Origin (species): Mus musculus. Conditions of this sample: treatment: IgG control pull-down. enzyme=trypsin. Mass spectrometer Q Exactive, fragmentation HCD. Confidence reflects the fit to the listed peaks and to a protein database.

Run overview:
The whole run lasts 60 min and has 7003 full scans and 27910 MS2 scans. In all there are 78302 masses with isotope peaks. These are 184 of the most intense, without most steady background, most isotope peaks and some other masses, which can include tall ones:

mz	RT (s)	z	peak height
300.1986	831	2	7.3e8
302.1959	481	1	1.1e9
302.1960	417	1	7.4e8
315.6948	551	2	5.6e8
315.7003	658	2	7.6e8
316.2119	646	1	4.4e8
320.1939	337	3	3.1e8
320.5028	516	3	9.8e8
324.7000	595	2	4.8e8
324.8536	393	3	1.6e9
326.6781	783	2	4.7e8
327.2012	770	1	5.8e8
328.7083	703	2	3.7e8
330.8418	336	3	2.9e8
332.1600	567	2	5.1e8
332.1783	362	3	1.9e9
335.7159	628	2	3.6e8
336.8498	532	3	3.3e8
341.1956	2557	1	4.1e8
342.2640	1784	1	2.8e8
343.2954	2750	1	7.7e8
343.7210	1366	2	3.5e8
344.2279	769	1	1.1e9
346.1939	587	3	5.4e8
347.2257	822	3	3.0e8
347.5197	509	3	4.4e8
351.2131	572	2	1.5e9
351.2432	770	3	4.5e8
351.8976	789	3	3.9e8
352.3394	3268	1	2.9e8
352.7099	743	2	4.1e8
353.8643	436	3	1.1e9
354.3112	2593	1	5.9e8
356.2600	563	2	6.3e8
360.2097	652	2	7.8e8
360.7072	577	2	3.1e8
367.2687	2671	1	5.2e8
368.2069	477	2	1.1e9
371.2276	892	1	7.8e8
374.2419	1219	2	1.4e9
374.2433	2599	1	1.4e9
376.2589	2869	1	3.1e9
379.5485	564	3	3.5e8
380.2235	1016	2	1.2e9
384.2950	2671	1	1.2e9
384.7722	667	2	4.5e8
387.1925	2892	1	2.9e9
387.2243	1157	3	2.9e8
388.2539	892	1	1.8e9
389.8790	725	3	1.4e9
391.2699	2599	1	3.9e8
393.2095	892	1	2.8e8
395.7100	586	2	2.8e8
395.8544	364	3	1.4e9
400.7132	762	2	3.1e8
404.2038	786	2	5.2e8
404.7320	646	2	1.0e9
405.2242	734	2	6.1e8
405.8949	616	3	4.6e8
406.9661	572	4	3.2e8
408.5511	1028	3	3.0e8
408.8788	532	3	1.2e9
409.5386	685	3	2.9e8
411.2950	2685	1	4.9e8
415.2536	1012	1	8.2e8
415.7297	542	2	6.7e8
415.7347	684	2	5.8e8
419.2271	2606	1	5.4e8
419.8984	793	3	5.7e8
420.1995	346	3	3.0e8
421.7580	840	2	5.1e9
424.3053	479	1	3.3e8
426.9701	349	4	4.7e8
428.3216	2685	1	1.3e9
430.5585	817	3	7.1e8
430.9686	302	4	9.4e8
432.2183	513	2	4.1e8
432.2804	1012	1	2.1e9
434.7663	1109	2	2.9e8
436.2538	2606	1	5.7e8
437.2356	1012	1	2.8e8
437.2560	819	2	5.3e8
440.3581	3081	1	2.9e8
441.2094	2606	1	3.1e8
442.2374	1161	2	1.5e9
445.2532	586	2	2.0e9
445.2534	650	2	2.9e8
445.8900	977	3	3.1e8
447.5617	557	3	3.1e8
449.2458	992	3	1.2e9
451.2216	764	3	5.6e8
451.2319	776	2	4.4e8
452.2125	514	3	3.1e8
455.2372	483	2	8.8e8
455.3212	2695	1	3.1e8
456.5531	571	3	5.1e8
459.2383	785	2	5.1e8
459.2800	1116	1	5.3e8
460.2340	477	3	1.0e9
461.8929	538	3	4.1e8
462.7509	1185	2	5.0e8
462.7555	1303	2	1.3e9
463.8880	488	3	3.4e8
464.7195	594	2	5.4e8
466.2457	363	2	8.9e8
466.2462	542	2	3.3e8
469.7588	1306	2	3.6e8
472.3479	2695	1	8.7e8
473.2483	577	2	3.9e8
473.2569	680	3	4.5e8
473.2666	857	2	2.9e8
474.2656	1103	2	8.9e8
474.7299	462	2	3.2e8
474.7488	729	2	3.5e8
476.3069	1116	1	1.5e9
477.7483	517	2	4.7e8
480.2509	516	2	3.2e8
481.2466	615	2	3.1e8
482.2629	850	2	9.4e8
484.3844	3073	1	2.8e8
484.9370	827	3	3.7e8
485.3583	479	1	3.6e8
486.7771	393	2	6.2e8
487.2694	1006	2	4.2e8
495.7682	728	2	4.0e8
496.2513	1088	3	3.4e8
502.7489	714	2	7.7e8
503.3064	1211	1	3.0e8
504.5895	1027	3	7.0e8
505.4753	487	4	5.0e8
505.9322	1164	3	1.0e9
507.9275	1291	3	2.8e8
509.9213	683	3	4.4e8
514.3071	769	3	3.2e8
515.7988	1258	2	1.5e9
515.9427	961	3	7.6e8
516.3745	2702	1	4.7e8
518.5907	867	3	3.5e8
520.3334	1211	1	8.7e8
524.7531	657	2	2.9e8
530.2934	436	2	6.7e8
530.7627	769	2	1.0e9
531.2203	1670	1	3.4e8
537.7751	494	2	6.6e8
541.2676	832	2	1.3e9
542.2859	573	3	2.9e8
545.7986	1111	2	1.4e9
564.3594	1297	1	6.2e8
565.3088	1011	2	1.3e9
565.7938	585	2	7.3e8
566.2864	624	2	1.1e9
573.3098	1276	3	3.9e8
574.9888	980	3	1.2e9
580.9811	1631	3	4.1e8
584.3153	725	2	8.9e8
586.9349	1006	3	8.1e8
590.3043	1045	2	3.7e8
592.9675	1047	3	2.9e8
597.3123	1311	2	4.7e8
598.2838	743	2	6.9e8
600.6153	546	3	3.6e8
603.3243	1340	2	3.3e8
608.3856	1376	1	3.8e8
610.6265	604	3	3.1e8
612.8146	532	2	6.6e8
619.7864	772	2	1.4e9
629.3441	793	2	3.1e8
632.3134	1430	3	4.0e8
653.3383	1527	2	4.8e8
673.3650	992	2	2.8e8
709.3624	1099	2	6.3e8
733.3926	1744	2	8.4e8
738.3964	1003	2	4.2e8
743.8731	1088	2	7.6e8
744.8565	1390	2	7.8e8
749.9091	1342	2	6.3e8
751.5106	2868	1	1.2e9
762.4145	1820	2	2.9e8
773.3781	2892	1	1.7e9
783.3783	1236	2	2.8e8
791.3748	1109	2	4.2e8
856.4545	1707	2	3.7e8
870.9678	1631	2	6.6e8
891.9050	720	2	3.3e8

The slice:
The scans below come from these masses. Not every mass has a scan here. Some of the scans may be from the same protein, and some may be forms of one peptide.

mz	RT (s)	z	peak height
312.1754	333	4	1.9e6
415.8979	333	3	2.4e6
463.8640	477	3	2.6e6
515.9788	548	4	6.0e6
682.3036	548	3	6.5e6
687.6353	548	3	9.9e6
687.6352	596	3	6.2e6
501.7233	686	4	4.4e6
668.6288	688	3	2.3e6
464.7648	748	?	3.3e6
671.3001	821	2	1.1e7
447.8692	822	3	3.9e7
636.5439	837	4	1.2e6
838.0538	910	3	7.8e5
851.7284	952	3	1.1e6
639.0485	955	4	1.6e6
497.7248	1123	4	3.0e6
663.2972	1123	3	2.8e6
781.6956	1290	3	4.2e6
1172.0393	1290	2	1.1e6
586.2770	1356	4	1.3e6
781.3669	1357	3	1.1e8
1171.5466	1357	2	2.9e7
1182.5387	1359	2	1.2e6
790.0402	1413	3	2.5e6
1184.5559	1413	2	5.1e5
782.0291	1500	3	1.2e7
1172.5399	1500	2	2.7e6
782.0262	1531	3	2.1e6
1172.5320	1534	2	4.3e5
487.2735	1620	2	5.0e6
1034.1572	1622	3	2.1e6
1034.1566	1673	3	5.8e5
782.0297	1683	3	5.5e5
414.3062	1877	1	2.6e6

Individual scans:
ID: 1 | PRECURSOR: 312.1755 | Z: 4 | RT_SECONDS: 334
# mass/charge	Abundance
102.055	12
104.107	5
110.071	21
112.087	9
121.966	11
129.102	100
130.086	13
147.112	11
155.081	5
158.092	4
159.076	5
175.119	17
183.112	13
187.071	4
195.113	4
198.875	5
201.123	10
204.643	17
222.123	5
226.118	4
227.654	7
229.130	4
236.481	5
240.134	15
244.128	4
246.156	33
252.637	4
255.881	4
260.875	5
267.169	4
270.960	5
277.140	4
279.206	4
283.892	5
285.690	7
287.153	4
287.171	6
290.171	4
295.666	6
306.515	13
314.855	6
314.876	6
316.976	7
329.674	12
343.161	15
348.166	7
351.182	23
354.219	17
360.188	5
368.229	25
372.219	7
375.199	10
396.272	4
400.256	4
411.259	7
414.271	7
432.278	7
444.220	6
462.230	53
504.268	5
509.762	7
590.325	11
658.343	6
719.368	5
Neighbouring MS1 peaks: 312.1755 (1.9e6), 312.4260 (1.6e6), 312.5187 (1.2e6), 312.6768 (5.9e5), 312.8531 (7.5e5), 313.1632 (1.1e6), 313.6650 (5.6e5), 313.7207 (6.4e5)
First choice: VKDALEKSEAR
Confidence: 0.99
Competing matches: none
From: Myosin-6 (Myh6, Q02566) (or a close relative)
Ion assignments: imm E 102.06 | imm R-17 112.09 | y(1)-17 158.09 | y(1) 175.12 | y(2)-17 229.13 | y(2) 246.16 | y(5)-17^2 287.15 | y(5)^2 295.67 | y(6)-18^2 351.18 | y(6)^2 360.19 | y(3) 375.20 | y(4)-18 444.22 | y(4) 462.23 | y(9)^2 509.76 | y(5) 590.33 | y(6) 719.37

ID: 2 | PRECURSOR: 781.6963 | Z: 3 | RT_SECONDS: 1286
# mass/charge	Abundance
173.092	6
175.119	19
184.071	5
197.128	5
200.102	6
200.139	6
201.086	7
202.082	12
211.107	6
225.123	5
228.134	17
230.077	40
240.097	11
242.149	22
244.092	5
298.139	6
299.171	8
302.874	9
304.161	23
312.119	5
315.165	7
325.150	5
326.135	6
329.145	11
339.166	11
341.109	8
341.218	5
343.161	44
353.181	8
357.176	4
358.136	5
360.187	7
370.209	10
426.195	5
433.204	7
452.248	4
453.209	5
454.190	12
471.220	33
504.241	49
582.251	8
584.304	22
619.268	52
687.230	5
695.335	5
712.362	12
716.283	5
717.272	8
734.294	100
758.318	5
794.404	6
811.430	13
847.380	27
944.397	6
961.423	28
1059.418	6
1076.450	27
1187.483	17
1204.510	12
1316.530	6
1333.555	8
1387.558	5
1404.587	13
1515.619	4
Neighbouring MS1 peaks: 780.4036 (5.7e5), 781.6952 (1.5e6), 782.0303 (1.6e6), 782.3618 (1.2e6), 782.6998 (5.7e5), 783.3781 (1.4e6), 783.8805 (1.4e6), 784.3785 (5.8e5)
First choice: NDLQLQVQAEQDNLN(+0.98)DAEER
Confidence: 0.99
Competing matches: none
From: Myosin-6 (Myh6, Q02566)
Ion assignments: int AE-28 173.09 | y(1) 175.12 | int QA 200.10 | int QV-28 200.14 | int AE 201.09 | a(2) 202.08 | int QV 228.13 | b(2) 230.08 | int LQ 242.15 | int QD 244.09 | int VQA 299.17 | y(2) 304.16 | a(3) 315.17 | b(3)-18 325.15 | b(3)-17 326.14 | int QAE 329.15 | int LQV 341.22 | b(3) 343.16 | int DLQ 357.18 | int QDN 358.14 | int QLQ 370.21 | y(3) 433.20 | b(4)-18 453.21 | b(4)-17 454.19 | b(4) 471.22 | y(4) 504.24 | b(5) 584.30 | y(5) 619.27 | b(6)-17 695.34 | b(6) 712.36 | y(6)-18 716.28 | y(6)-17 717.27 | y(6) 734.29 | y(13)-17^2 758.32 | b(7)-17 794.40 | b(7) 811.43 | y(7) 847.38 | y(8)-17 944.40 | y(8) 961.42 | y(9)-17 1059.42 | y(9) 1076.45 | y(10)-17 1187.48 | y(10) 1204.51 | y(11)-17 1316.53 | y(11) 1333.56 | y(12)-17 1387.56 | y(12) 1404.59 | y(13)-17 1515.62

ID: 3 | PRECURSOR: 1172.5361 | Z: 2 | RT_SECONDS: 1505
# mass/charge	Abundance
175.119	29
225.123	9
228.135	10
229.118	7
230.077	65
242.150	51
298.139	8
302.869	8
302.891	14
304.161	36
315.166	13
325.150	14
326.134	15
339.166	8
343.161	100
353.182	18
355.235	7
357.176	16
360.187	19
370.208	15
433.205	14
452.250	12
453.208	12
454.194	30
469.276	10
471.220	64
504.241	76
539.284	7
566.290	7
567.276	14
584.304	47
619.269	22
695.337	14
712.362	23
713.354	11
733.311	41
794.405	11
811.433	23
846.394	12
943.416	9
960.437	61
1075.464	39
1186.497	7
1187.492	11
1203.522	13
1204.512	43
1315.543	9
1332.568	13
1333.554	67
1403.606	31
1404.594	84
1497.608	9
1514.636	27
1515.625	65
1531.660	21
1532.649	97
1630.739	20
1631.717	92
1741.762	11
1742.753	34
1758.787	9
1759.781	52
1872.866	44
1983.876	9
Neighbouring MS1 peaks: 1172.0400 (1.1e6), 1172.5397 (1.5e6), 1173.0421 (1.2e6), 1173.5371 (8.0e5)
First choice: NDLQLQVQAEQ(+0.98)DNLNDAEER isolated at M+1
Confidence: 0.90
Competing matches: none
From: Myosin-6 (Myh6, Q02566)
Ion assignments: y(1) 175.12 | int QV 228.14 | int DL 229.12 | b(2) 230.08 | int LQ 242.15 | y(2) 304.16 | a(3) 315.17 | b(3)-18 325.15 | b(3)-17 326.13 | b(3) 343.16 | int LQL 355.24 | int DLQ 357.18 | int QLQ 370.21 | y(3) 433.21 | b(4)-18 453.21 | b(4)-17 454.19 | int QLQV 469.28 | b(4) 471.22 | y(4) 504.24 | b(5)-18 566.29 | b(5)-17 567.28 | b(5) 584.30 | y(5) 619.27 | b(6)-17 695.34 | b(6) 712.36 | y(6) 733.31 | b(7)-17 794.41 | b(7) 811.43 | y(7) 846.39 | y(8)-17 943.42 | y(8) 960.44 | y(9) 1075.46 | y(10)-18 1186.50 | y(10)-17 1187.49 | y(10) 1204.51 | y(11)-18 1315.54 | y(11) 1333.55 | y(12) 1404.59 | y(13)-18 1514.64 | y(13)-17 1515.63 | y(13) 1532.65 | y(14) 1631.72 | y(15)-18 1741.76 | y(15)-17 1742.75 | y(15) 1759.78 | y(16) 1872.87 | y(17)-17 1983.88

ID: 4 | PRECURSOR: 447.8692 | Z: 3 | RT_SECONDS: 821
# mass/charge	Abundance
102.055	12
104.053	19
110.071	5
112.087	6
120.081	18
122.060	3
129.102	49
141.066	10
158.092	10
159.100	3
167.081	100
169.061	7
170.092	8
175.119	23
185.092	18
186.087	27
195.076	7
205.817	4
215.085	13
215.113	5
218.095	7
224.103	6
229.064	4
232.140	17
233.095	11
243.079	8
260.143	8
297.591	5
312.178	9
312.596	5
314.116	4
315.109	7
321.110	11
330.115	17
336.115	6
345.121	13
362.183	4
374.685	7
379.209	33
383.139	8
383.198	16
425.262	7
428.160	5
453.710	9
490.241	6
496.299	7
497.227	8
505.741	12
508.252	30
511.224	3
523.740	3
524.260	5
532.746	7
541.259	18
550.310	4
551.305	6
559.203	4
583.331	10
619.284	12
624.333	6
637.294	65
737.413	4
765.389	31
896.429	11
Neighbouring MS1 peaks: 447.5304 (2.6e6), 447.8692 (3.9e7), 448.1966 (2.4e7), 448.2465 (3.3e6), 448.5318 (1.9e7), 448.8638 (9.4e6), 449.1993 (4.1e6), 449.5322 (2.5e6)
First choice: EMANMKEEFGR
Confidence: 0.99
Competing matches: none
From: Myosin-6 (Myh6, Q02566)
Ion assignments: a(1) 102.06 | imm M 104.05 | imm R-17 112.09 | imm F 120.08 | y(1)-17 158.09 | y(1) 175.12 | int AN 186.09 | y(2)-17 215.11 | y(2) 232.14 | a(2) 233.10 | b(2)-18 243.08 | int MK 260.14 | b(3)-18 314.12 | y(3)-17 362.18 | y(6)-17^2 374.69 | y(3) 379.21 | y(6)^2 383.20 | b(4)-18 428.16 | y(4)-18 490.24 | y(8)-17^2 497.23 | y(8)^2 505.74 | y(4) 508.25 | y(9)-17^2 532.75 | y(9)^2 541.26 | b(5)-18 559.20 | y(5)-18 619.28 | y(5) 637.29 | y(6) 765.39 | y(7) 896.43

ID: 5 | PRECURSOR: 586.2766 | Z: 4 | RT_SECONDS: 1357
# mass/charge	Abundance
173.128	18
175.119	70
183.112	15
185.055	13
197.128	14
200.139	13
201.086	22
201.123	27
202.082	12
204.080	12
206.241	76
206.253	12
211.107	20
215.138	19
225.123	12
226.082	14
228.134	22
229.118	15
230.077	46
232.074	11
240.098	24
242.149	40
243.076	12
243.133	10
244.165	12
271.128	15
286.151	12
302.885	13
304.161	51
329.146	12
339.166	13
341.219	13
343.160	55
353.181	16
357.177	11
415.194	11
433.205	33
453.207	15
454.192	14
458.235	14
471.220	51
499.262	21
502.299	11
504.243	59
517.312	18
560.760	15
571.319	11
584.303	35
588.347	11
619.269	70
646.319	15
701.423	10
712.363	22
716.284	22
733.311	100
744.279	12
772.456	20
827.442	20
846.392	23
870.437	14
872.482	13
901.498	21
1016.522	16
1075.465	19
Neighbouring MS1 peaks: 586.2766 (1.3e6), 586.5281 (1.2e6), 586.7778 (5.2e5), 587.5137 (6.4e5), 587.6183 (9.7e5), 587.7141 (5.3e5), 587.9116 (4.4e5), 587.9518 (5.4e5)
Relative to scan 2, this peptide measures about 0.99 Da lighter. The peaks in common include scan 2's b(4), b(5), b(6), y(1), y(2), y(3), y(4) and y(5). Moved by the same mass: scan 2's y(6) to 733.31, y(7) to 846.39, y(9) to 1075.47.
First choice: NDLQLQVQAEQDNLNDAEER
Confidence: 0.99
Competing matches: none
From: Myosin-6 (Myh6, Q02566)
Ion assignments: y(1) 175.12 | int QV-28 200.14 | int AE 201.09 | int DL-28 201.12 | a(2) 202.08 | int QV 228.13 | int DL 229.12 | b(2) 230.08 | int LQ 242.15 | y(2)-18 286.15 | y(2) 304.16 | int QAE 329.15 | int LQV 341.22 | b(3) 343.16 | int DLQ 357.18 | y(3)-18 415.19 | y(3) 433.21 | b(4)-18 453.21 | b(4)-17 454.19 | b(4) 471.22 | y(4) 504.24 | b(5) 584.30 | y(5) 619.27 | b(6) 712.36 | y(6)-17 716.28 | y(6) 733.31 | y(7) 846.39 | y(9) 1075.47

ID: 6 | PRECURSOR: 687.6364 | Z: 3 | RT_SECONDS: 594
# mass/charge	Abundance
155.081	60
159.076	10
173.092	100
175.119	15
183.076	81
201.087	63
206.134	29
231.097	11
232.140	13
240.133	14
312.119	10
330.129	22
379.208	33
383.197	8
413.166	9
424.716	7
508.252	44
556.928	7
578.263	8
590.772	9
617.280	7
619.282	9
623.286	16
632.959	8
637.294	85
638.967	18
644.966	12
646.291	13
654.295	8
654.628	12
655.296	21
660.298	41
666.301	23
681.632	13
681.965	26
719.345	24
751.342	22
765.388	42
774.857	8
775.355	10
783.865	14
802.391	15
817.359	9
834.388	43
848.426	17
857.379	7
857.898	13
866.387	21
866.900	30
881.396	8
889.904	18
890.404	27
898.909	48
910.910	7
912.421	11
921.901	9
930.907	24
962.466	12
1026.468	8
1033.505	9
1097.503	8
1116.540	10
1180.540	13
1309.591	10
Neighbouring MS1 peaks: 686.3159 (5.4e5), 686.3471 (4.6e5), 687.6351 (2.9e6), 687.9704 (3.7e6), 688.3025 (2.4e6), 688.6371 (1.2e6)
Compared with scan 4, this peptide measures about 719.30 Da heavier. The peaks in common include that scan's y(1), y(2), y(3), y(4), y(5), y(6) and y(6)^2.
First choice: (+42.01)-SAETEKEM(+15.99)ANM(+15.99)KEEFGR
Confidence: 0.99
Competing matches: none
From: Myosin-6 (Myh6, Q02566)
Ion assignments: a(2) 173.09 | y(1) 175.12 | b(2)-18 183.08 | b(2) 201.09 | int ET 231.10 | y(2) 232.14 | b(3)-18 312.12 | b(3) 330.13 | y(3) 379.21 | y(6)^2 383.20 | b(4)-18 413.17 | y(4) 508.25 | y(5)-18 619.28 | y(5) 637.29 | precursor-64^3 666.30 | precursor-18^3 681.63 | precursor-17^3 681.97 | y(12)-64^2 719.35 | y(12)^2 751.34 | y(6) 765.39 | b(7) 817.36 | y(14)-64^2 834.39 | y(7)-64 848.43 | y(14)-18^2 857.38 | y(14)^2 866.39 | y(15)-64^2 898.91 | y(7) 912.42 | y(15)-18^2 921.90 | y(15)^2 930.91 | y(8)-64 962.47 | y(8) 1026.47 | y(9)-64 1033.51 | y(9) 1097.50 | y(10)-64 1180.54 | y(11)-64 1309.59

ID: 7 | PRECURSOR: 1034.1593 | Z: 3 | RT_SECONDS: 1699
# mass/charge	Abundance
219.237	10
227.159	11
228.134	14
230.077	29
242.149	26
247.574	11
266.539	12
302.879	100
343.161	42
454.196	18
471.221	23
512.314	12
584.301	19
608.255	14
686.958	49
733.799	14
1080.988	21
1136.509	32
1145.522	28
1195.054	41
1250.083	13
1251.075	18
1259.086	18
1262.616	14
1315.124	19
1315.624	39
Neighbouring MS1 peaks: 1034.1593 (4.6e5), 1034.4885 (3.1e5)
First choice: NDLQLQVQAEQDNLNDAEERC(+57.02)DQ(+0.98)LIK
Confidence: 0.40
Competing matches: NDLQLQVQ(+0.98)AEQDNLNDAEERC(+57.02)DQLIK, probability 0.25; NDLQLQVQAEQDN(+0.98)LNDAEERC(+57.02)DQLIK, probability 0.05; something unlisted, probability 0.30
The fragments leave the site open.
From: Myosin-6 (Myh6, Q02566), if the peptide is right
Ion assignments (top candidate): int QV 228.13 | b(2) 230.08 | int LQ 242.15 | b(3) 343.16 | b(4)-17 454.20 | b(4) 471.22 | b(5) 584.30 | y(19)-18^2 1136.51 | y(19)^2 1145.52 | y(20)^2 1195.05 | y(21)-18^2 1250.08 | y(21)^2 1259.09 | y(10) 1262.62 | y(22)^2 1315.62

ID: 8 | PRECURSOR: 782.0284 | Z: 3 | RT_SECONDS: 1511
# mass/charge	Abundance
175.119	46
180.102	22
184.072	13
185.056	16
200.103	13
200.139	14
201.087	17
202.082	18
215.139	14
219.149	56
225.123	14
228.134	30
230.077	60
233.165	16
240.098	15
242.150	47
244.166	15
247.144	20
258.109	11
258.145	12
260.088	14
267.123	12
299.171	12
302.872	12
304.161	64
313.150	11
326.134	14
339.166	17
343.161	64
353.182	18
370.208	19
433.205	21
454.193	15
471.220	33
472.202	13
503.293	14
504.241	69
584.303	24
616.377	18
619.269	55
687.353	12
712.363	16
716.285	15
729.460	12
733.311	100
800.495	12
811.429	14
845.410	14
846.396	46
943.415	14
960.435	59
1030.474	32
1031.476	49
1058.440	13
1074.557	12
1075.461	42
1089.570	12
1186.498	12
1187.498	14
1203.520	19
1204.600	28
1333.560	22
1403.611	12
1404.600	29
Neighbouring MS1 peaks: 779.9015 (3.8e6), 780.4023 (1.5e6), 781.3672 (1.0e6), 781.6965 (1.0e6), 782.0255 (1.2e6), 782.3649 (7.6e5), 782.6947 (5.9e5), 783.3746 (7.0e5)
First choice: NDLQLQVQ(+0.98)AEQDNLNDAEER isolated at M+1
Confidence: 0.90
Competing matches: none
From: Myosin-6 (Myh6, Q02566)
Ion assignments: y(1) 175.12 | int QV-28 200.14 | int Q(+0.98)A 201.09 | a(2) 202.08 | int QV 228.13 | b(2) 230.08 | int EQ-18 240.10 | int LQ 242.15 | int EQ 258.11 | y(2) 304.16 | b(3)-17 326.13 | b(3) 343.16 | int QLQ 370.21 | y(3) 433.21 | b(4)-17 454.19 | b(4) 471.22 | y(4) 504.24 | b(5) 584.30 | y(5) 619.27 | b(6) 712.36 | y(6)-17 716.29 | y(6) 733.31 | b(7) 811.43 | y(7) 846.40 | y(8)-17 943.42 | y(8) 960.44 | y(9)-17 1058.44 | y(9) 1075.46 | y(10)-17 1186.50 | y(10)-17 isotope 1187.50 | y(10) 1203.52 | y(12) 1403.61

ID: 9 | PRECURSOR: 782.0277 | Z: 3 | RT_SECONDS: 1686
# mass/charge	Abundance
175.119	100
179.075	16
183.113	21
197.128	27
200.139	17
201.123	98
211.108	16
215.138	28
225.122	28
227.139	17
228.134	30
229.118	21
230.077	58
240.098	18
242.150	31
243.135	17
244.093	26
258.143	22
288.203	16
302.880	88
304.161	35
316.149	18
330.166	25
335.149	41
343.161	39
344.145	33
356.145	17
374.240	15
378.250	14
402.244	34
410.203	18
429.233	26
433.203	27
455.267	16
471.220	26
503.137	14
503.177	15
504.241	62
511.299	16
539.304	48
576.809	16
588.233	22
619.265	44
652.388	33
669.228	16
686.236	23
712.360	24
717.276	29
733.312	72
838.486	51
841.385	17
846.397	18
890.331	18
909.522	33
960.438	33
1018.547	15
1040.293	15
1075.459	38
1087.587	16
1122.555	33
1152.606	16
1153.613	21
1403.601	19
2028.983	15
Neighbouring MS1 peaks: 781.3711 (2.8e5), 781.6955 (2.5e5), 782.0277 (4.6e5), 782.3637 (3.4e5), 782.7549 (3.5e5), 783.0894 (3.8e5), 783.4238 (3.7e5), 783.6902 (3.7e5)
First choice: NDLQLQVQ(+0.98)AEQDNLNDAEER isolated at M+1
Confidence: 0.85
Competing matches: something unlisted, probability 0.15
From: Myosin-6 (Myh6, Q02566)
Ion assignments: y(1) 175.12 | b(2) 230.08 | y(2) 304.16 | b(3) 343.16 | y(3) 433.20 | b(4) 471.22 | y(4) 504.24 | y(5) 619.27 | b(6) 712.36 | y(6) 733.31 | y(7) 846.40 | y(8) 960.44 | y(9) 1075.46 | y(12) 1403.60

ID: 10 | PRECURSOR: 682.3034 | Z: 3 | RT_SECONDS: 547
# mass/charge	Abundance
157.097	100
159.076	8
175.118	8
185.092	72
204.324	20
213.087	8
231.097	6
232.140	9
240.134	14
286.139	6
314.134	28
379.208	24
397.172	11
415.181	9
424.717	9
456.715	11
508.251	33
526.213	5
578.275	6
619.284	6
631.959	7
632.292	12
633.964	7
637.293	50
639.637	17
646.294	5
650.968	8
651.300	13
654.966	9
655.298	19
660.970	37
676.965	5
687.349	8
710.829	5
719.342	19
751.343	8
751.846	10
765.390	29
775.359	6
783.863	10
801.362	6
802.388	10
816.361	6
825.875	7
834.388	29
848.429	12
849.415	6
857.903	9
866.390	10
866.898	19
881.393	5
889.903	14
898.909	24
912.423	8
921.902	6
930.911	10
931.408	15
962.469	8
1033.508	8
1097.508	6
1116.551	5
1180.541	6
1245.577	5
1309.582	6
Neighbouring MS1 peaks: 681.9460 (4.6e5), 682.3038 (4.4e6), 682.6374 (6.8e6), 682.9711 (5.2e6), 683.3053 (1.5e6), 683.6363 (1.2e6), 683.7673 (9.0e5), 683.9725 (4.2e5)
Against scan 6, the neutral mass is about 16.00 Da lighter. The peaks in common include that scan's y(1), y(2), y(3), y(4), y(5), y(6), y(7) and y(9).
First choice: SAETEK(+42.01)EMANM(+15.99)KEEFGR
Confidence: 0.90
Competing matches: (+42.01)-SAETEKEMANM(+15.99)KEEFGR, probability 0.10
The fragments leave the site open.
From: Myosin-6 (Myh6, Q02566)
Ion assignments (top candidate): b(2) 159.08 | y(1) 175.12 | y(2) 232.14 | y(3) 379.21 | y(7)-64^2 424.72 | y(7)^2 456.72 | y(4) 508.25 | y(5)-18 619.28 | y(5) 637.29 | precursor-64^3 660.97 | y(6) 765.39 | y(7)-64 848.43 | y(7) 912.42 | y(8)-64 962.47 | y(9)-64 1033.51 | y(9) 1097.51

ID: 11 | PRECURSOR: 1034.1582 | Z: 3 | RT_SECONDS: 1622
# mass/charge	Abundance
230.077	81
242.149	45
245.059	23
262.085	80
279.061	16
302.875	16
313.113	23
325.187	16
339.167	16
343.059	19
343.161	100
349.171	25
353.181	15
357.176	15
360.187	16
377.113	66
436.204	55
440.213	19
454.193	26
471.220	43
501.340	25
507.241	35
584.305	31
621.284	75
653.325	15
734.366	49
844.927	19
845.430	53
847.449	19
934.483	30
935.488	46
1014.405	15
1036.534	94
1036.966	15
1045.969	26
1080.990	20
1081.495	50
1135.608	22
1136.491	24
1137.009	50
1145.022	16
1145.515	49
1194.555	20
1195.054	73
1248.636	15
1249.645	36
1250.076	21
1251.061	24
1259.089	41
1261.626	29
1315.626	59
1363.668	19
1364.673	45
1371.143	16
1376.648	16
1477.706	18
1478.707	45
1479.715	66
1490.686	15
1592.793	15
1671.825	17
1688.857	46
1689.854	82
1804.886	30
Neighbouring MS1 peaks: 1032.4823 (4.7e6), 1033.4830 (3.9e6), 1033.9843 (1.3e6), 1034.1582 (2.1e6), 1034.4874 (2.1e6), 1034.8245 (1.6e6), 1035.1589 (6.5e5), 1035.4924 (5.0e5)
First choice: NDLQLQVQAEQDN(+0.98)LNDAEERC(+57.02)DQLIK
Confidence: 0.45
Competing matches: NDLQLQVQAEQ(+0.98)DNLNDAEERC(+57.02)DQLIK, probability 0.35; something unlisted, probability 0.20
The fragments leave the site open.
From: Myosin-6 (Myh6, Q02566), if the peptide is right
Ion assignments (top candidate): b(2) 230.08 | b(3) 343.16 | int DLQ 357.18 | b(4)-17 454.19 | b(4) 471.22 | y(4) 501.34 | b(5) 584.31 | y(17)-18^2 1036.97 | y(17)^2 1045.97 | y(18)^2 1081.50 | y(19)-17^2 1137.01 | y(19)^2 1145.52 | y(20)^2 1195.05 | y(21)-18^2 1250.08 | y(21)^2 1259.09 | y(10) 1261.63 | y(22)^2 1315.63 | y(23)-17^2 1371.14 | y(11) 1376.65 | y(12) 1490.69

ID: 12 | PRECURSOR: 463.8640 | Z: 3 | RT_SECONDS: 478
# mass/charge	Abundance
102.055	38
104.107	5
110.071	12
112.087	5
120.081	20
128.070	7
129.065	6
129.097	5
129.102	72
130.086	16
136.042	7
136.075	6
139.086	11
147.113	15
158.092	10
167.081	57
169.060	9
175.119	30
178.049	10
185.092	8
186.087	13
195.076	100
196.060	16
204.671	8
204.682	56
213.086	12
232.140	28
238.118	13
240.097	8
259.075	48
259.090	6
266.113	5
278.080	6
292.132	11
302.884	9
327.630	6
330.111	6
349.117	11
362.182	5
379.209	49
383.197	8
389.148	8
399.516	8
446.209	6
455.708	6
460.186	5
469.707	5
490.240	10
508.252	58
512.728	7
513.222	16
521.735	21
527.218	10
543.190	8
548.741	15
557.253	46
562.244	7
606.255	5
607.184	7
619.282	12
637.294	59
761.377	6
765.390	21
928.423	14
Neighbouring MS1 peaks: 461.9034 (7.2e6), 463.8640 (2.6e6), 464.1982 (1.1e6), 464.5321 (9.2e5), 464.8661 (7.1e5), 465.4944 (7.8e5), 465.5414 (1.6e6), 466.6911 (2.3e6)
Compared with scan 4, this peptide measures about 47.98 Da heavier. Shared peaks include that scan's y(1), y(2), y(3), y(4), y(5), y(6) and y(6)^2.
First choice: EM(+15.99)ANM(+31.99)KEEFGR
Confidence: 0.90
Competing matches: none
From: Myosin-6 (Myh6, Q02566)
Ion assignments: a(1) 102.06 | imm R-17 112.09 | imm F 120.08 | y(1)-17 158.09 | y(1) 175.12 | int AN 186.09 | b(2)-64 213.09 | y(2) 232.14 | b(2)-18 259.08 | int EE 259.09 | int NM(+31.99) 278.08 | int M(+31.99)K 292.13 | b(3)-18 330.11 | int ANM(+31.99) 349.12 | y(3)-17 362.18 | y(3) 379.21 | y(6)^2 383.20 | y(7)-18^2 455.71 | y(4)-18 490.24 | y(4) 508.25 | y(8)-18^2 512.73 | y(8)-17^2 513.22 | y(8)^2 521.74 | y(9)-17^2 548.74 | y(9)^2 557.25 | b(5)-18 607.18 | y(5)-18 619.28 | y(5) 637.29 | y(6) 765.39 | y(7) 928.42

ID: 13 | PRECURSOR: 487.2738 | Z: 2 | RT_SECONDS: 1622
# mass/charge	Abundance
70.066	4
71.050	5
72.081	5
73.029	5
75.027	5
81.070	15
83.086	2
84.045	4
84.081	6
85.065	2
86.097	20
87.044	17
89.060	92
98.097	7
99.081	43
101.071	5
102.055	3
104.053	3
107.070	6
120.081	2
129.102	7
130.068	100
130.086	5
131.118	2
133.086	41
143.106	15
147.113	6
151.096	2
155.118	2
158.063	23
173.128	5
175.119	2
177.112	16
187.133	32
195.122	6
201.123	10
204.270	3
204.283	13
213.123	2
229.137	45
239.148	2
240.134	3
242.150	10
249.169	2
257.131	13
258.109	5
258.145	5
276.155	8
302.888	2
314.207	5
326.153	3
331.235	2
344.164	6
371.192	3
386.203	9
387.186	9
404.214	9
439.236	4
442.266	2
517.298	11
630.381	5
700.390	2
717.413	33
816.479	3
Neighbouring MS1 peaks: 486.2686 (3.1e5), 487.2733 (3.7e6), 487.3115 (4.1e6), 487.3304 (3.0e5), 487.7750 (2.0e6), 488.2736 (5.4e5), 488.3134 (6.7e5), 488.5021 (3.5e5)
First choice: (+26.02)-MVSLLQEK
Confidence: 0.90
Competing matches: none
From: Myosin-6 (Myh6, Q02566) (or a close relative)
Ion assignments: imm V 72.08 | imm E-18 84.05 | imm K-17 84.08 | imm L/I 86.10 | imm Q 101.07 | imm E 102.06 | imm M 104.05 | y(1)-18 129.10 | a(1) 130.07 | y(1)-17 130.09 | y(1) 147.11 | b(1) 158.06 | int SL-28 173.13 | int SL 201.12 | a(2) 229.14 | int LQ 242.15 | b(2) 257.13 | int QE 258.11 | y(2)-18 258.15 | y(2) 276.16 | int SLL 314.21 | b(3)-18 326.15 | b(3) 344.16 | int LQE 371.19 | y(3)-18 386.20 | y(3)-17 387.19 | y(3) 404.21 | b(4)-18 439.24 | int SLLQ 442.27 | y(4) 517.30 | y(5) 630.38 | y(6)-17 700.39 | y(6) 717.41 | y(7) 816.48

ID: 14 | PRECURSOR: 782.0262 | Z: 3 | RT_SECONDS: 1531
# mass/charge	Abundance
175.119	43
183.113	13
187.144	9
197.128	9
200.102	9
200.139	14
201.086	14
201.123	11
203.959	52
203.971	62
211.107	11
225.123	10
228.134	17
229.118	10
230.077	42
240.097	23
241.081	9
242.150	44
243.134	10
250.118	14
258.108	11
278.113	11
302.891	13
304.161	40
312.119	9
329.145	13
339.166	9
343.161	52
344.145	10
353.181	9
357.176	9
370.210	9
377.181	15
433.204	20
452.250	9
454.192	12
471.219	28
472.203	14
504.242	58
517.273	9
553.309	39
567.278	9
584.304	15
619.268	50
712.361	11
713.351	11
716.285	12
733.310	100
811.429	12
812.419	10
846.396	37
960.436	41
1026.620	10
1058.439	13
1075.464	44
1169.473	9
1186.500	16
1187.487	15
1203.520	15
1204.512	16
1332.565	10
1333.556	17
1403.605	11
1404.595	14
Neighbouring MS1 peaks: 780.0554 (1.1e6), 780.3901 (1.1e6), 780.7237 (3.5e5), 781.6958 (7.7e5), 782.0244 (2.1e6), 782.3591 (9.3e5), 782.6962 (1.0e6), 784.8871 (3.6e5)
First choice: NDLQLQVQAEQ(+0.98)DNLNDAEER isolated at M+1
Confidence: 0.70
Competing matches: NDLQLQVQ(+0.98)AEQ(+0.98)DNLNDAEER, probability 0.10; NDLQLQ(+0.98)VQAEQDNLNDAEER isolated at M+1, probability 0.10; something unlisted, probability 0.10
From: Myosin-6 (Myh6, Q02566)
Ion assignments (top candidate): y(1) 175.12 | int QA 200.10 | int QV-28 200.14 | int AE 201.09 | int DL-28 201.12 | int QV 228.13 | int DL 229.12 | b(2) 230.08 | int LQ 242.15 | y(2) 304.16 | int QAE 329.15 | b(3) 343.16 | int DLQ 357.18 | int QLQ 370.21 | y(3) 433.20 | b(4)-17 454.19 | b(4) 471.22 | int Q(+0.98)DNL 472.20 | y(4) 504.24 | b(5)-17 567.28 | b(5) 584.30 | y(5) 619.27 | b(6) 712.36 | y(6)-17 716.29 | y(6) 733.31 | b(7) 811.43 | y(7) 846.40 | y(8) 960.44 | y(9)-17 1058.44 | y(9) 1075.46 | y(10)-18 1186.50 | y(10)-17 1187.49 | y(10) 1204.51 | y(11) 1333.56 | y(12) 1404.60

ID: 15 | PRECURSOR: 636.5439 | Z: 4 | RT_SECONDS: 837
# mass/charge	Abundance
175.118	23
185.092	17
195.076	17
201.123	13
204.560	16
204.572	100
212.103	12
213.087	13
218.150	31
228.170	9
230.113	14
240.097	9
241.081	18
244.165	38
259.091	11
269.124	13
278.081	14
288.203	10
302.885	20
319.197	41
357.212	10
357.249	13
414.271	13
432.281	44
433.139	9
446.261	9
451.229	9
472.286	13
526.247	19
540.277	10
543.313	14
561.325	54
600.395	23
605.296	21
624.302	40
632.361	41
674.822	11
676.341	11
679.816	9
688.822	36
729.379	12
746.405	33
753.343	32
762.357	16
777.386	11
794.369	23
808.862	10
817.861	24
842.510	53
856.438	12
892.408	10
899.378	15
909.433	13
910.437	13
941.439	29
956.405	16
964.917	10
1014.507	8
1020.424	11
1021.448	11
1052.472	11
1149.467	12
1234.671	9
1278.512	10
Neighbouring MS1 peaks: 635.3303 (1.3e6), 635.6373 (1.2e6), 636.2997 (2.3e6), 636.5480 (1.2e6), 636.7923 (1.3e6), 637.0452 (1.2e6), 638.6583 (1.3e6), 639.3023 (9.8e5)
First choice: VKEM(+15.99)TERLEDEEEM(+31.99)NAELTAK
Confidence: 0.90
Competing matches: none
From: Myosin-6 (Myh6, Q02566) (or a close relative)
Ion assignments: y(2)-17 201.12 | y(2) 218.15 | b(2) 228.17 | int EE-18 241.08 | int EE 259.09 | int M(+31.99)N 278.08 | y(3) 319.20 | b(3) 357.21 | y(4)-18 414.27 | y(4) 432.28 | y(5)-18 543.31 | y(5) 561.33 | b(5) 605.30 | b(10)^2 624.30 | y(6) 632.36 | b(11)-18^2 679.82 | b(11)^2 688.82 | y(7)-17 729.38 | y(7) 746.41 | b(12)^2 753.34 | b(13)-18^2 808.86 | b(13)^2 817.86 | y(8)-17 892.41 | b(14)^2 899.38 | y(8) 909.43 | y(8) isotope 910.44 | b(15)^2 956.41 | y(9)-17 1021.45

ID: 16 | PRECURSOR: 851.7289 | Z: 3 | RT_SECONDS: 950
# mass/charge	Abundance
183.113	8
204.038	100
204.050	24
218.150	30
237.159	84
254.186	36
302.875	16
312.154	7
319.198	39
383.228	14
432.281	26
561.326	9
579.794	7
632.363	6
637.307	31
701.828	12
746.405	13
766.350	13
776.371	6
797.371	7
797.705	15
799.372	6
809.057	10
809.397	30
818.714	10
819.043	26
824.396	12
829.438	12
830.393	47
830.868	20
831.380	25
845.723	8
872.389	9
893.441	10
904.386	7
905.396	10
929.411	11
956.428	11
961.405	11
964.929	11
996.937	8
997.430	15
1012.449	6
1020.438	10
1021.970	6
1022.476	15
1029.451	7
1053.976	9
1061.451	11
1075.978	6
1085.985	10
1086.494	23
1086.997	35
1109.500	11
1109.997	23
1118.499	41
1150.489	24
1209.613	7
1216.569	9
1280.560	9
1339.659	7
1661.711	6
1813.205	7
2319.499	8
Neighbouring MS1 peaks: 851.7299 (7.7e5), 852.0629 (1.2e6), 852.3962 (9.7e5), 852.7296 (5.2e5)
Against scan 15, the neutral mass is about 10.02 Da heavier. Shared peaks include that scan's y(2), y(3), y(4), y(5), y(6) and y(7). Moved by the same mass, divided by the ion's charge: scan 15's b(14)^2 to 904.39, b(15)^2 to 961.41.
First choice: (+42.01)-VKEMTERLEDEEEM(+15.99)NAELTAK
Confidence: 0.98
Competing matches: none
From: Myosin-6 (Myh6, Q02566) (or a close relative)
Ion assignments: y(2) 218.15 | y(3) 319.20 | y(4) 432.28 | y(5) 561.33 | b(9)^2 579.79 | y(6) 632.36 | b(10)^2 637.31 | b(11)^2 701.83 | y(7) 746.41 | b(12)^2 766.35 | y(8)-64 829.44 | precursor-64^3 830.39 | b(13)^2 830.87 | precursor-18^3 845.72 | y(8) 893.44 | b(14)^2 904.39 | b(15)^2 961.41 | b(16)^2 996.94 | b(16)^2 isotope 997.43 | y(17)^2 1012.45 | y(9) 1022.48 | b(17)^2 1061.45 | y(11)-64 1216.57 | y(11) 1280.56

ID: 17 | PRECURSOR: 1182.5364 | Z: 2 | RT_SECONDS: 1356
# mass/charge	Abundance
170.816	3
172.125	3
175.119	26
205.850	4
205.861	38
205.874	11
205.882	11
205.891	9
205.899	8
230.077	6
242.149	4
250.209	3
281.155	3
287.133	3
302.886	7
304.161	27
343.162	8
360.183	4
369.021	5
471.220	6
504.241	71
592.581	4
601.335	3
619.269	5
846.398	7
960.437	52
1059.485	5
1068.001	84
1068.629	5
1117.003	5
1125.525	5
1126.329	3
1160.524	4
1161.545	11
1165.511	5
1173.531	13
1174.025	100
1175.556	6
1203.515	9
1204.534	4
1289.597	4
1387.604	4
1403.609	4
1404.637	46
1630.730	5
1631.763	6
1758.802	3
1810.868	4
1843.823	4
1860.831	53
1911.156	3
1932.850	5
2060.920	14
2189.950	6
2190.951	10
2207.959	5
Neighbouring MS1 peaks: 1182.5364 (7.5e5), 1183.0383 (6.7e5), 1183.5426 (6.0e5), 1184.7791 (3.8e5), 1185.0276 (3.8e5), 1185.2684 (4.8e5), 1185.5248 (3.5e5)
First choice: no reliable match

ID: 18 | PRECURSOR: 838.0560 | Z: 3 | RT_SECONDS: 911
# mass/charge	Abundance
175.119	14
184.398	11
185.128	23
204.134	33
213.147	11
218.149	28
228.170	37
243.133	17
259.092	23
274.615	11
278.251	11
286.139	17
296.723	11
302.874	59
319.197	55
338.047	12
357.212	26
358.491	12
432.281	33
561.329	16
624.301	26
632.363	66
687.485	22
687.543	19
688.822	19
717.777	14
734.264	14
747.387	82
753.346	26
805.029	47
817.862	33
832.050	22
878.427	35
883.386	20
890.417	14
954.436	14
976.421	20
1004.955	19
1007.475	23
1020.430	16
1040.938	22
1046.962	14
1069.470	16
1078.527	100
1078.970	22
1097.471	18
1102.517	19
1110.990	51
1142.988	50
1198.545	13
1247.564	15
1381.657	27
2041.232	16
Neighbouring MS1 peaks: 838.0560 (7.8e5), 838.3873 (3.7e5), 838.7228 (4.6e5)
Against scan 15, this peptide measures about 31.00 Da lighter. The peaks in common include that scan's b(11)^2, b(12)^2, b(13)^2, y(2), y(3), y(4), y(5) and y(6). Shifted by that mass: scan 15's y(8) to 878.43.
First choice: VKEM(+15.99)TERLEDEEEMN(+0.98)AELTAK
Confidence: 0.99
Competing matches: none
From: Myosin-6 (Myh6, Q02566) (or a close relative)
Ion assignments: y(2) 218.15 | b(2) 228.17 | int LE 243.13 | int EE 259.09 | y(3) 319.20 | b(3) 357.21 | y(4) 432.28 | y(5) 561.33 | b(10)^2 624.30 | y(6) 632.36 | b(11)^2 688.82 | y(7) 747.39 | b(12)^2 753.35 | y(20)^3 805.03 | b(13)^2 817.86 | precursor-18^3 832.05 | y(8) 878.43 | b(14)^2 883.39 | y(16)^2 954.44 | b(16)^2 976.42 | y(17)^2 1004.96 | y(9) 1007.48 | b(17)^2 1040.94 | y(18)-18^2 1069.47 | b(18)^2 1097.47 | y(19)-64^2 1110.99 | y(19)^2 1142.99 | y(20)-17^2 1198.55 | y(11)-18 1247.56

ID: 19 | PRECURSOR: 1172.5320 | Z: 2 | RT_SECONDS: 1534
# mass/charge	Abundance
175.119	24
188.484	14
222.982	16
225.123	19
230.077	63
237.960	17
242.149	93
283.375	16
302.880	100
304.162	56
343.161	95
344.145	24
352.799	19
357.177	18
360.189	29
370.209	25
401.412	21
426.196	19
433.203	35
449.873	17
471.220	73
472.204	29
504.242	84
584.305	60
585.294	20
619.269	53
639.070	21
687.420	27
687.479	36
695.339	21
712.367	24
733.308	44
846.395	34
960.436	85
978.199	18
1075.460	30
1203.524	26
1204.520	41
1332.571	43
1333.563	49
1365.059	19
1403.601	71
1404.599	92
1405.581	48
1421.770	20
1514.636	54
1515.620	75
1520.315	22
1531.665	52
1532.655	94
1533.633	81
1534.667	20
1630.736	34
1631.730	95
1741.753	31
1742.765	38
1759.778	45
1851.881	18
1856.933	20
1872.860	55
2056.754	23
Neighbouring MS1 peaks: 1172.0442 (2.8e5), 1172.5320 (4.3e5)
First choice: NDLQLQVQAEQ(+0.98)DNLNDAEER isolated at M+1
Confidence: 0.80
Competing matches: something unlisted, probability 0.20
From: Myosin-6 (Myh6, Q02566), if the peptide is right
Ion assignments: y(1) 175.12 | b(2) 230.08 | int LQ 242.15 | y(2) 304.16 | b(3) 343.16 | int DLQ 357.18 | int QLQ 370.21 | y(3) 433.20 | b(4) 471.22 | int Q(+0.98)DNL 472.20 | y(4) 504.24 | b(5) 584.31 | y(5) 619.27 | b(6)-17 695.34 | b(6) 712.37 | y(6) 733.31 | y(7) 846.40 | y(8) 960.44 | y(9) 1075.46 | y(10) 1204.52 | y(11) 1333.56 | y(12) 1404.60 | y(13)-18 1514.64 | y(13)-17 1515.62 | y(13) 1532.66 | y(14) 1631.73 | y(15)-18 1741.75 | y(15)-17 1742.77 | y(15) 1759.78 | y(16) 1872.86

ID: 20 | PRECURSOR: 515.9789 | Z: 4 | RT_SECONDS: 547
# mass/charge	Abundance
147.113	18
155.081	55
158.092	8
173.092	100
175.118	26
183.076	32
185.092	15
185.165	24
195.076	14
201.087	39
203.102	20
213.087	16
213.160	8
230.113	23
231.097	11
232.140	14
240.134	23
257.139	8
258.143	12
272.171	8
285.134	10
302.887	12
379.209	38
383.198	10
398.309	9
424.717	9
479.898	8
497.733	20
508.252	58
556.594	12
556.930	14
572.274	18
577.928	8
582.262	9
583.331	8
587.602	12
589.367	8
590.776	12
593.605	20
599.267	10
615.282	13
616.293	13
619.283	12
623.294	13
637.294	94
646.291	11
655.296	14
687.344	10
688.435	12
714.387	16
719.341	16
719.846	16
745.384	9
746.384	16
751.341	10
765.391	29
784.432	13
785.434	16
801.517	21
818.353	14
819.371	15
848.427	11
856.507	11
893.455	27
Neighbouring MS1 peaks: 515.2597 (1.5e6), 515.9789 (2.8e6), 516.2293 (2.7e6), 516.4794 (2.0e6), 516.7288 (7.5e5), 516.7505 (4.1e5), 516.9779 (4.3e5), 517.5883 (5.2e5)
Same neutral mass as scan 6, in a different charge state. Recurring here: scan 6's y(1), y(2), y(3), y(4), y(5), y(6), y(6)^2 and y(12)^2.
First choice: (+42.01)-SAETEKEM(+15.99)ANM(+15.99)KEEFGR
Confidence: 0.99
Competing matches: none
From: Myosin-6 (Myh6, Q02566)
Ion assignments: y(1)-17 158.09 | a(2) 173.09 | y(1) 175.12 | b(2)-18 183.08 | b(2) 201.09 | y(2) 232.14 | y(3) 379.21 | y(6)^2 383.20 | y(4) 508.25 | y(14)^3 577.93 | y(5)-18 619.28 | y(5) 637.29 | y(12)-64^2 719.34 | y(12)-64^2 isotope 719.85 | y(12)^2 751.34 | y(6) 765.39 | y(7)-64 848.43

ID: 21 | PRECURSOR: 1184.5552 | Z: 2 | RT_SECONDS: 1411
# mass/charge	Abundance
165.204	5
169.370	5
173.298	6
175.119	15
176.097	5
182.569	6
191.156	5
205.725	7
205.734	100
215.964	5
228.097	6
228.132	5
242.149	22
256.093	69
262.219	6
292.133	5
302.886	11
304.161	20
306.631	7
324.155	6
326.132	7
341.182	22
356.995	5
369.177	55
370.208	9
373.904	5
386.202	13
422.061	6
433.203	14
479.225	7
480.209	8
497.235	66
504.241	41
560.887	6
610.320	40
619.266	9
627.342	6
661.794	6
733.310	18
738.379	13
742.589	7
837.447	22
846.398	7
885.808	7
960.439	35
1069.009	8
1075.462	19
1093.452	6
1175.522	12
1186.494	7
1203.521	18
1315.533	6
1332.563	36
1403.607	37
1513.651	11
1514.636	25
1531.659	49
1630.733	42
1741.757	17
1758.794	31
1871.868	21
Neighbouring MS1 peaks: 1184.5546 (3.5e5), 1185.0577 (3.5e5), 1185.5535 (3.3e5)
Against scan 5, this peptide measures about 26.02 Da heavier. The peaks in common include scan 5's y(1), y(2), y(3), y(4), y(5), y(6), y(7) and y(9). Shifted by that mass: scan 5's b(2) to 256.09, b(3) to 369.18, b(4) to 497.24, b(5) to 610.32, b(6) to 738.38.
First choice: (+26.02)-NDLQLQVQAEQDNLNDAEER
Confidence: 0.85
Competing matches: something unlisted, probability 0.15
From: Myosin-6 (Myh6, Q02566)
Ion assignments: y(1) 175.12 | a(2) 228.10 | int QV 228.13 | int LQ 242.15 | b(2) 256.09 | y(2) 304.16 | a(3) 341.18 | b(3) 369.18 | int QLQ 370.21 | y(3) 433.20 | b(4)-18 479.23 | b(4)-17 480.21 | b(4) 497.24 | y(4) 504.24 | b(5) 610.32 | y(5) 619.27 | y(6) 733.31 | b(6) 738.38 | b(7) 837.45 | y(7) 846.40 | y(8) 960.44 | y(9) 1075.46 | y(10)-17 1186.49 | y(10) 1203.52 | y(11)-17 1315.53 | y(11) 1332.56 | y(12) 1403.61 | y(13)-18 1513.65 | y(13)-17 1514.64 | y(13) 1531.66 | y(14) 1630.73 | y(15)-17 1741.76 | y(15) 1758.79 | y(16) 1871.87

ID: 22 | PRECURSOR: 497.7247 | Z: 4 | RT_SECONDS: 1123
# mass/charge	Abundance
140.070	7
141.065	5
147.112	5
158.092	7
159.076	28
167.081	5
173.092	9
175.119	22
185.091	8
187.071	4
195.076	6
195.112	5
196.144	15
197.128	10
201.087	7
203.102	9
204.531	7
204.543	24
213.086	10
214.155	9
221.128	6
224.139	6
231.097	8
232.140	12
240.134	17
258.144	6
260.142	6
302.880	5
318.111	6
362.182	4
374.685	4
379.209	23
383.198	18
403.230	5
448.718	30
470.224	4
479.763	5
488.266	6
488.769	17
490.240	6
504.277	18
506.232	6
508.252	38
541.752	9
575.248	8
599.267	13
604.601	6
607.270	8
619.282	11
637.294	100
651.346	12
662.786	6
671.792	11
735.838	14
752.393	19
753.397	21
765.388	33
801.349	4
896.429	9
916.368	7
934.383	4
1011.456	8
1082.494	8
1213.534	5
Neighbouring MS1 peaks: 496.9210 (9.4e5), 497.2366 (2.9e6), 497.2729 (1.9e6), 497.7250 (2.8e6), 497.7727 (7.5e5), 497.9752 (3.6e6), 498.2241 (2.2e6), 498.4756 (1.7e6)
Relative to scan 4, this peptide measures about 646.28 Da heavier. Recurring here: that scan's y(1), y(2), y(3), y(4), y(5), y(6), y(6)^2 and y(7).
First choice: SAETEKEMAN(+0.98)MKEEFGR
Confidence: 0.99
Competing matches: none
From: Myosin-6 (Myh6, Q02566)
Ion assignments: b(2)-18 141.07 | y(1)-17 158.09 | b(2) 159.08 | int AE-28 173.09 | y(1) 175.12 | int AN(+0.98) 187.07 | int AE 201.09 | int ET-28 203.10 | int ET-18 213.09 | int ET 231.10 | y(2) 232.14 | int EK-18 240.13 | int EK 258.14 | int MK 260.14 | int MAN(+0.98) 318.11 | y(3)-17 362.18 | y(6)-17^2 374.69 | y(3) 379.21 | y(6)^2 383.20 | y(7)^2 448.72 | y(4)-18 490.24 | y(8)^2 506.23 | y(4) 508.25 | y(9)^2 541.75 | y(10)^2 607.27 | y(5)-18 619.28 | y(5) 637.29 | y(11)-18^2 662.79 | y(11)^2 671.79 | y(12)^2 735.84 | y(6) 765.39 | y(7) 896.43 | y(8) 1011.46 | y(9) 1082.49 | y(10) 1213.53

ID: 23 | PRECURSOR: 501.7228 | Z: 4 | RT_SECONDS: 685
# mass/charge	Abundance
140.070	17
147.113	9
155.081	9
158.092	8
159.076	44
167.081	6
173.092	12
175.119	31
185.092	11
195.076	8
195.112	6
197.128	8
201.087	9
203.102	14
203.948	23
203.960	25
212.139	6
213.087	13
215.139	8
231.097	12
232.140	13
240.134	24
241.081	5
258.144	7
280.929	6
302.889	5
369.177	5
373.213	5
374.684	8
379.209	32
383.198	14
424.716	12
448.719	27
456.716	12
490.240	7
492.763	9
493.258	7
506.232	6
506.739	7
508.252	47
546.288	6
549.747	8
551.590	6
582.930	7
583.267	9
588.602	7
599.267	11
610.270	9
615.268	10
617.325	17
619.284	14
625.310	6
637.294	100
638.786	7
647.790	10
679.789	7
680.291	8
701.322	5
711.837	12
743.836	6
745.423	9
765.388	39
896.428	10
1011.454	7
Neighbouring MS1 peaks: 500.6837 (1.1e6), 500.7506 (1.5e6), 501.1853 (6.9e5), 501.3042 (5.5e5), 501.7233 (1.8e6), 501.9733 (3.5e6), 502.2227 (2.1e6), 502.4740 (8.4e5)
Compared with scan 22, this peptide measures about 15.99 Da heavier. Shared peaks include that scan's y(4), y(5), y(6), y(6)^2, y(7), y(7)^2, y(8) and y(8)^2. Shifted by that mass, divided by the ion's charge: scan 22's y(10)^2 to 615.27, y(11)^2 to 679.79, y(12)^2 to 743.84.
First choice: SAETEKEM(+15.99)AN(+0.98)MKEEFGR
Confidence: 0.98
Competing matches: none
From: Myosin-6 (Myh6, Q02566)
Ion assignments: y(1)-17 158.09 | b(2) 159.08 | int AE-28 173.09 | y(1) 175.12 | int AE 201.09 | int ET-28 203.10 | int ET-18 213.09 | int ET 231.10 | y(2) 232.14 | int EK-18 240.13 | int EK 258.14 | y(6)-17^2 374.68 | y(3) 379.21 | y(6)^2 383.20 | y(7)^2 448.72 | y(4)-18 490.24 | y(8)^2 506.23 | y(8)^2 isotope 506.74 | y(4) 508.25 | y(10)-64^2 583.27 | y(10)^2 615.27 | y(5)-18 619.28 | y(5) 637.29 | y(11)-64^2 647.79 | y(11)^2 679.79 | y(11)^2 isotope 680.29 | y(12)-64^2 711.84 | y(12)^2 743.84 | y(6) 765.39 | y(7) 896.43 | y(8) 1011.45

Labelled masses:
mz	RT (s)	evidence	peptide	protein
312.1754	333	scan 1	VKDALEKSEAR	Myh6 (or a close relative)
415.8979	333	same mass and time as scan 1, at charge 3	VKDALEKSEAR	Myh6 (or a close relative)
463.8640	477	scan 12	EM(+15.99)ANM(+31.99)KEEFGR	Myh6
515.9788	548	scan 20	(+42.01)-SAETEKEM(+15.99)ANM(+15.99)KEEFGR	Myh6
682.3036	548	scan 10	SAETEK(+42.01)EMANM(+15.99)KEEFGR (site uncertain)	Myh6
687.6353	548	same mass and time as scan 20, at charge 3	(+42.01)-SAETEKEM(+15.99)ANM(+15.99)KEEFGR	Myh6
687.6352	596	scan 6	(+42.01)-SAETEKEM(+15.99)ANM(+15.99)KEEFGR	Myh6
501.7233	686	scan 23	SAETEKEM(+15.99)AN(+0.98)MKEEFGR	Myh6
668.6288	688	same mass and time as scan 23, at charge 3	SAETEKEM(+15.99)AN(+0.98)MKEEFGR	Myh6
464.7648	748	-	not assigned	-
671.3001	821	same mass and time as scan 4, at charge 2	EMANMKEEFGR	Myh6
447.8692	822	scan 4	EMANMKEEFGR	Myh6
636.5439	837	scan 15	VKEM(+15.99)TERLEDEEEM(+31.99)NAELTAK	Myh6 (or a close relative)
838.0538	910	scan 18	VKEM(+15.99)TERLEDEEEMN(+0.98)AELTAK	Myh6 (or a close relative)
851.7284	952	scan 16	(+42.01)-VKEMTERLEDEEEM(+15.99)NAELTAK	Myh6 (or a close relative)
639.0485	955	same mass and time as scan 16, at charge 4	(+42.01)-VKEMTERLEDEEEM(+15.99)NAELTAK	Myh6 (or a close relative)
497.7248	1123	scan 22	SAETEKEMAN(+0.98)MKEEFGR	Myh6
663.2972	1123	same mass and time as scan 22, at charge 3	SAETEKEMAN(+0.98)MKEEFGR	Myh6
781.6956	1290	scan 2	NDLQLQVQAEQDNLN(+0.98)DAEER	Myh6
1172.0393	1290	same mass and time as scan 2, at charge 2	NDLQLQVQAEQDNLN(+0.98)DAEER	Myh6
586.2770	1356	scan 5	NDLQLQVQAEQDNLNDAEER	Myh6
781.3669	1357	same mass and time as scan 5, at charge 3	NDLQLQVQAEQDNLNDAEER	Myh6
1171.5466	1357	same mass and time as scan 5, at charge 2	NDLQLQVQAEQDNLNDAEER	Myh6
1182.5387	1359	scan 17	not assigned	-
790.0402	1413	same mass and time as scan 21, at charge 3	(+26.02)-NDLQLQVQAEQDNLNDAEER	Myh6
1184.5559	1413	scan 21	(+26.02)-NDLQLQVQAEQDNLNDAEER	Myh6
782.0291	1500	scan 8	NDLQLQVQ(+0.98)AEQDNLNDAEER isolated at M+1	Myh6
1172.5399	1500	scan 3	NDLQLQVQAEQ(+0.98)DNLNDAEER isolated at M+1	Myh6
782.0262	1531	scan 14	NDLQLQVQAEQ(+0.98)DNLNDAEER isolated at M+1 (modification uncertain)	Myh6
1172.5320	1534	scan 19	NDLQLQVQAEQ(+0.98)DNLNDAEER isolated at M+1 (uncertain)	Myh6, if the peptide is right
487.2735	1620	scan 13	(+26.02)-MVSLLQEK	Myh6 (or a close relative)
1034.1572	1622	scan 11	NDLQLQVQAEQDN(+0.98)LNDAEERC(+57.02)DQLIK (only a guess)	Myh6, if the peptide is right
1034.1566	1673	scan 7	NDLQLQVQAEQDNLNDAEERC(+57.02)DQ(+0.98)LIK (only a guess)	Myh6, if the peptide is right
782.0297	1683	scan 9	NDLQLQVQ(+0.98)AEQDNLNDAEER isolated at M+1	Myh6
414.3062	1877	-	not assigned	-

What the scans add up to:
- Scans 1, 2, 3, 4, 5, 6, 8, 9, 10, 12, 13, 14, 15, 16, 18, 20, 21, 22 and 23: 6 peptides of Myosin-6 (Myh6, Q02566). These scans cover residues 844-871, 879-906 and 921-941 of its 1938 residues. 3 of the peptides could also come from a close relative. Scans 7, 11 and 19 may belong here too.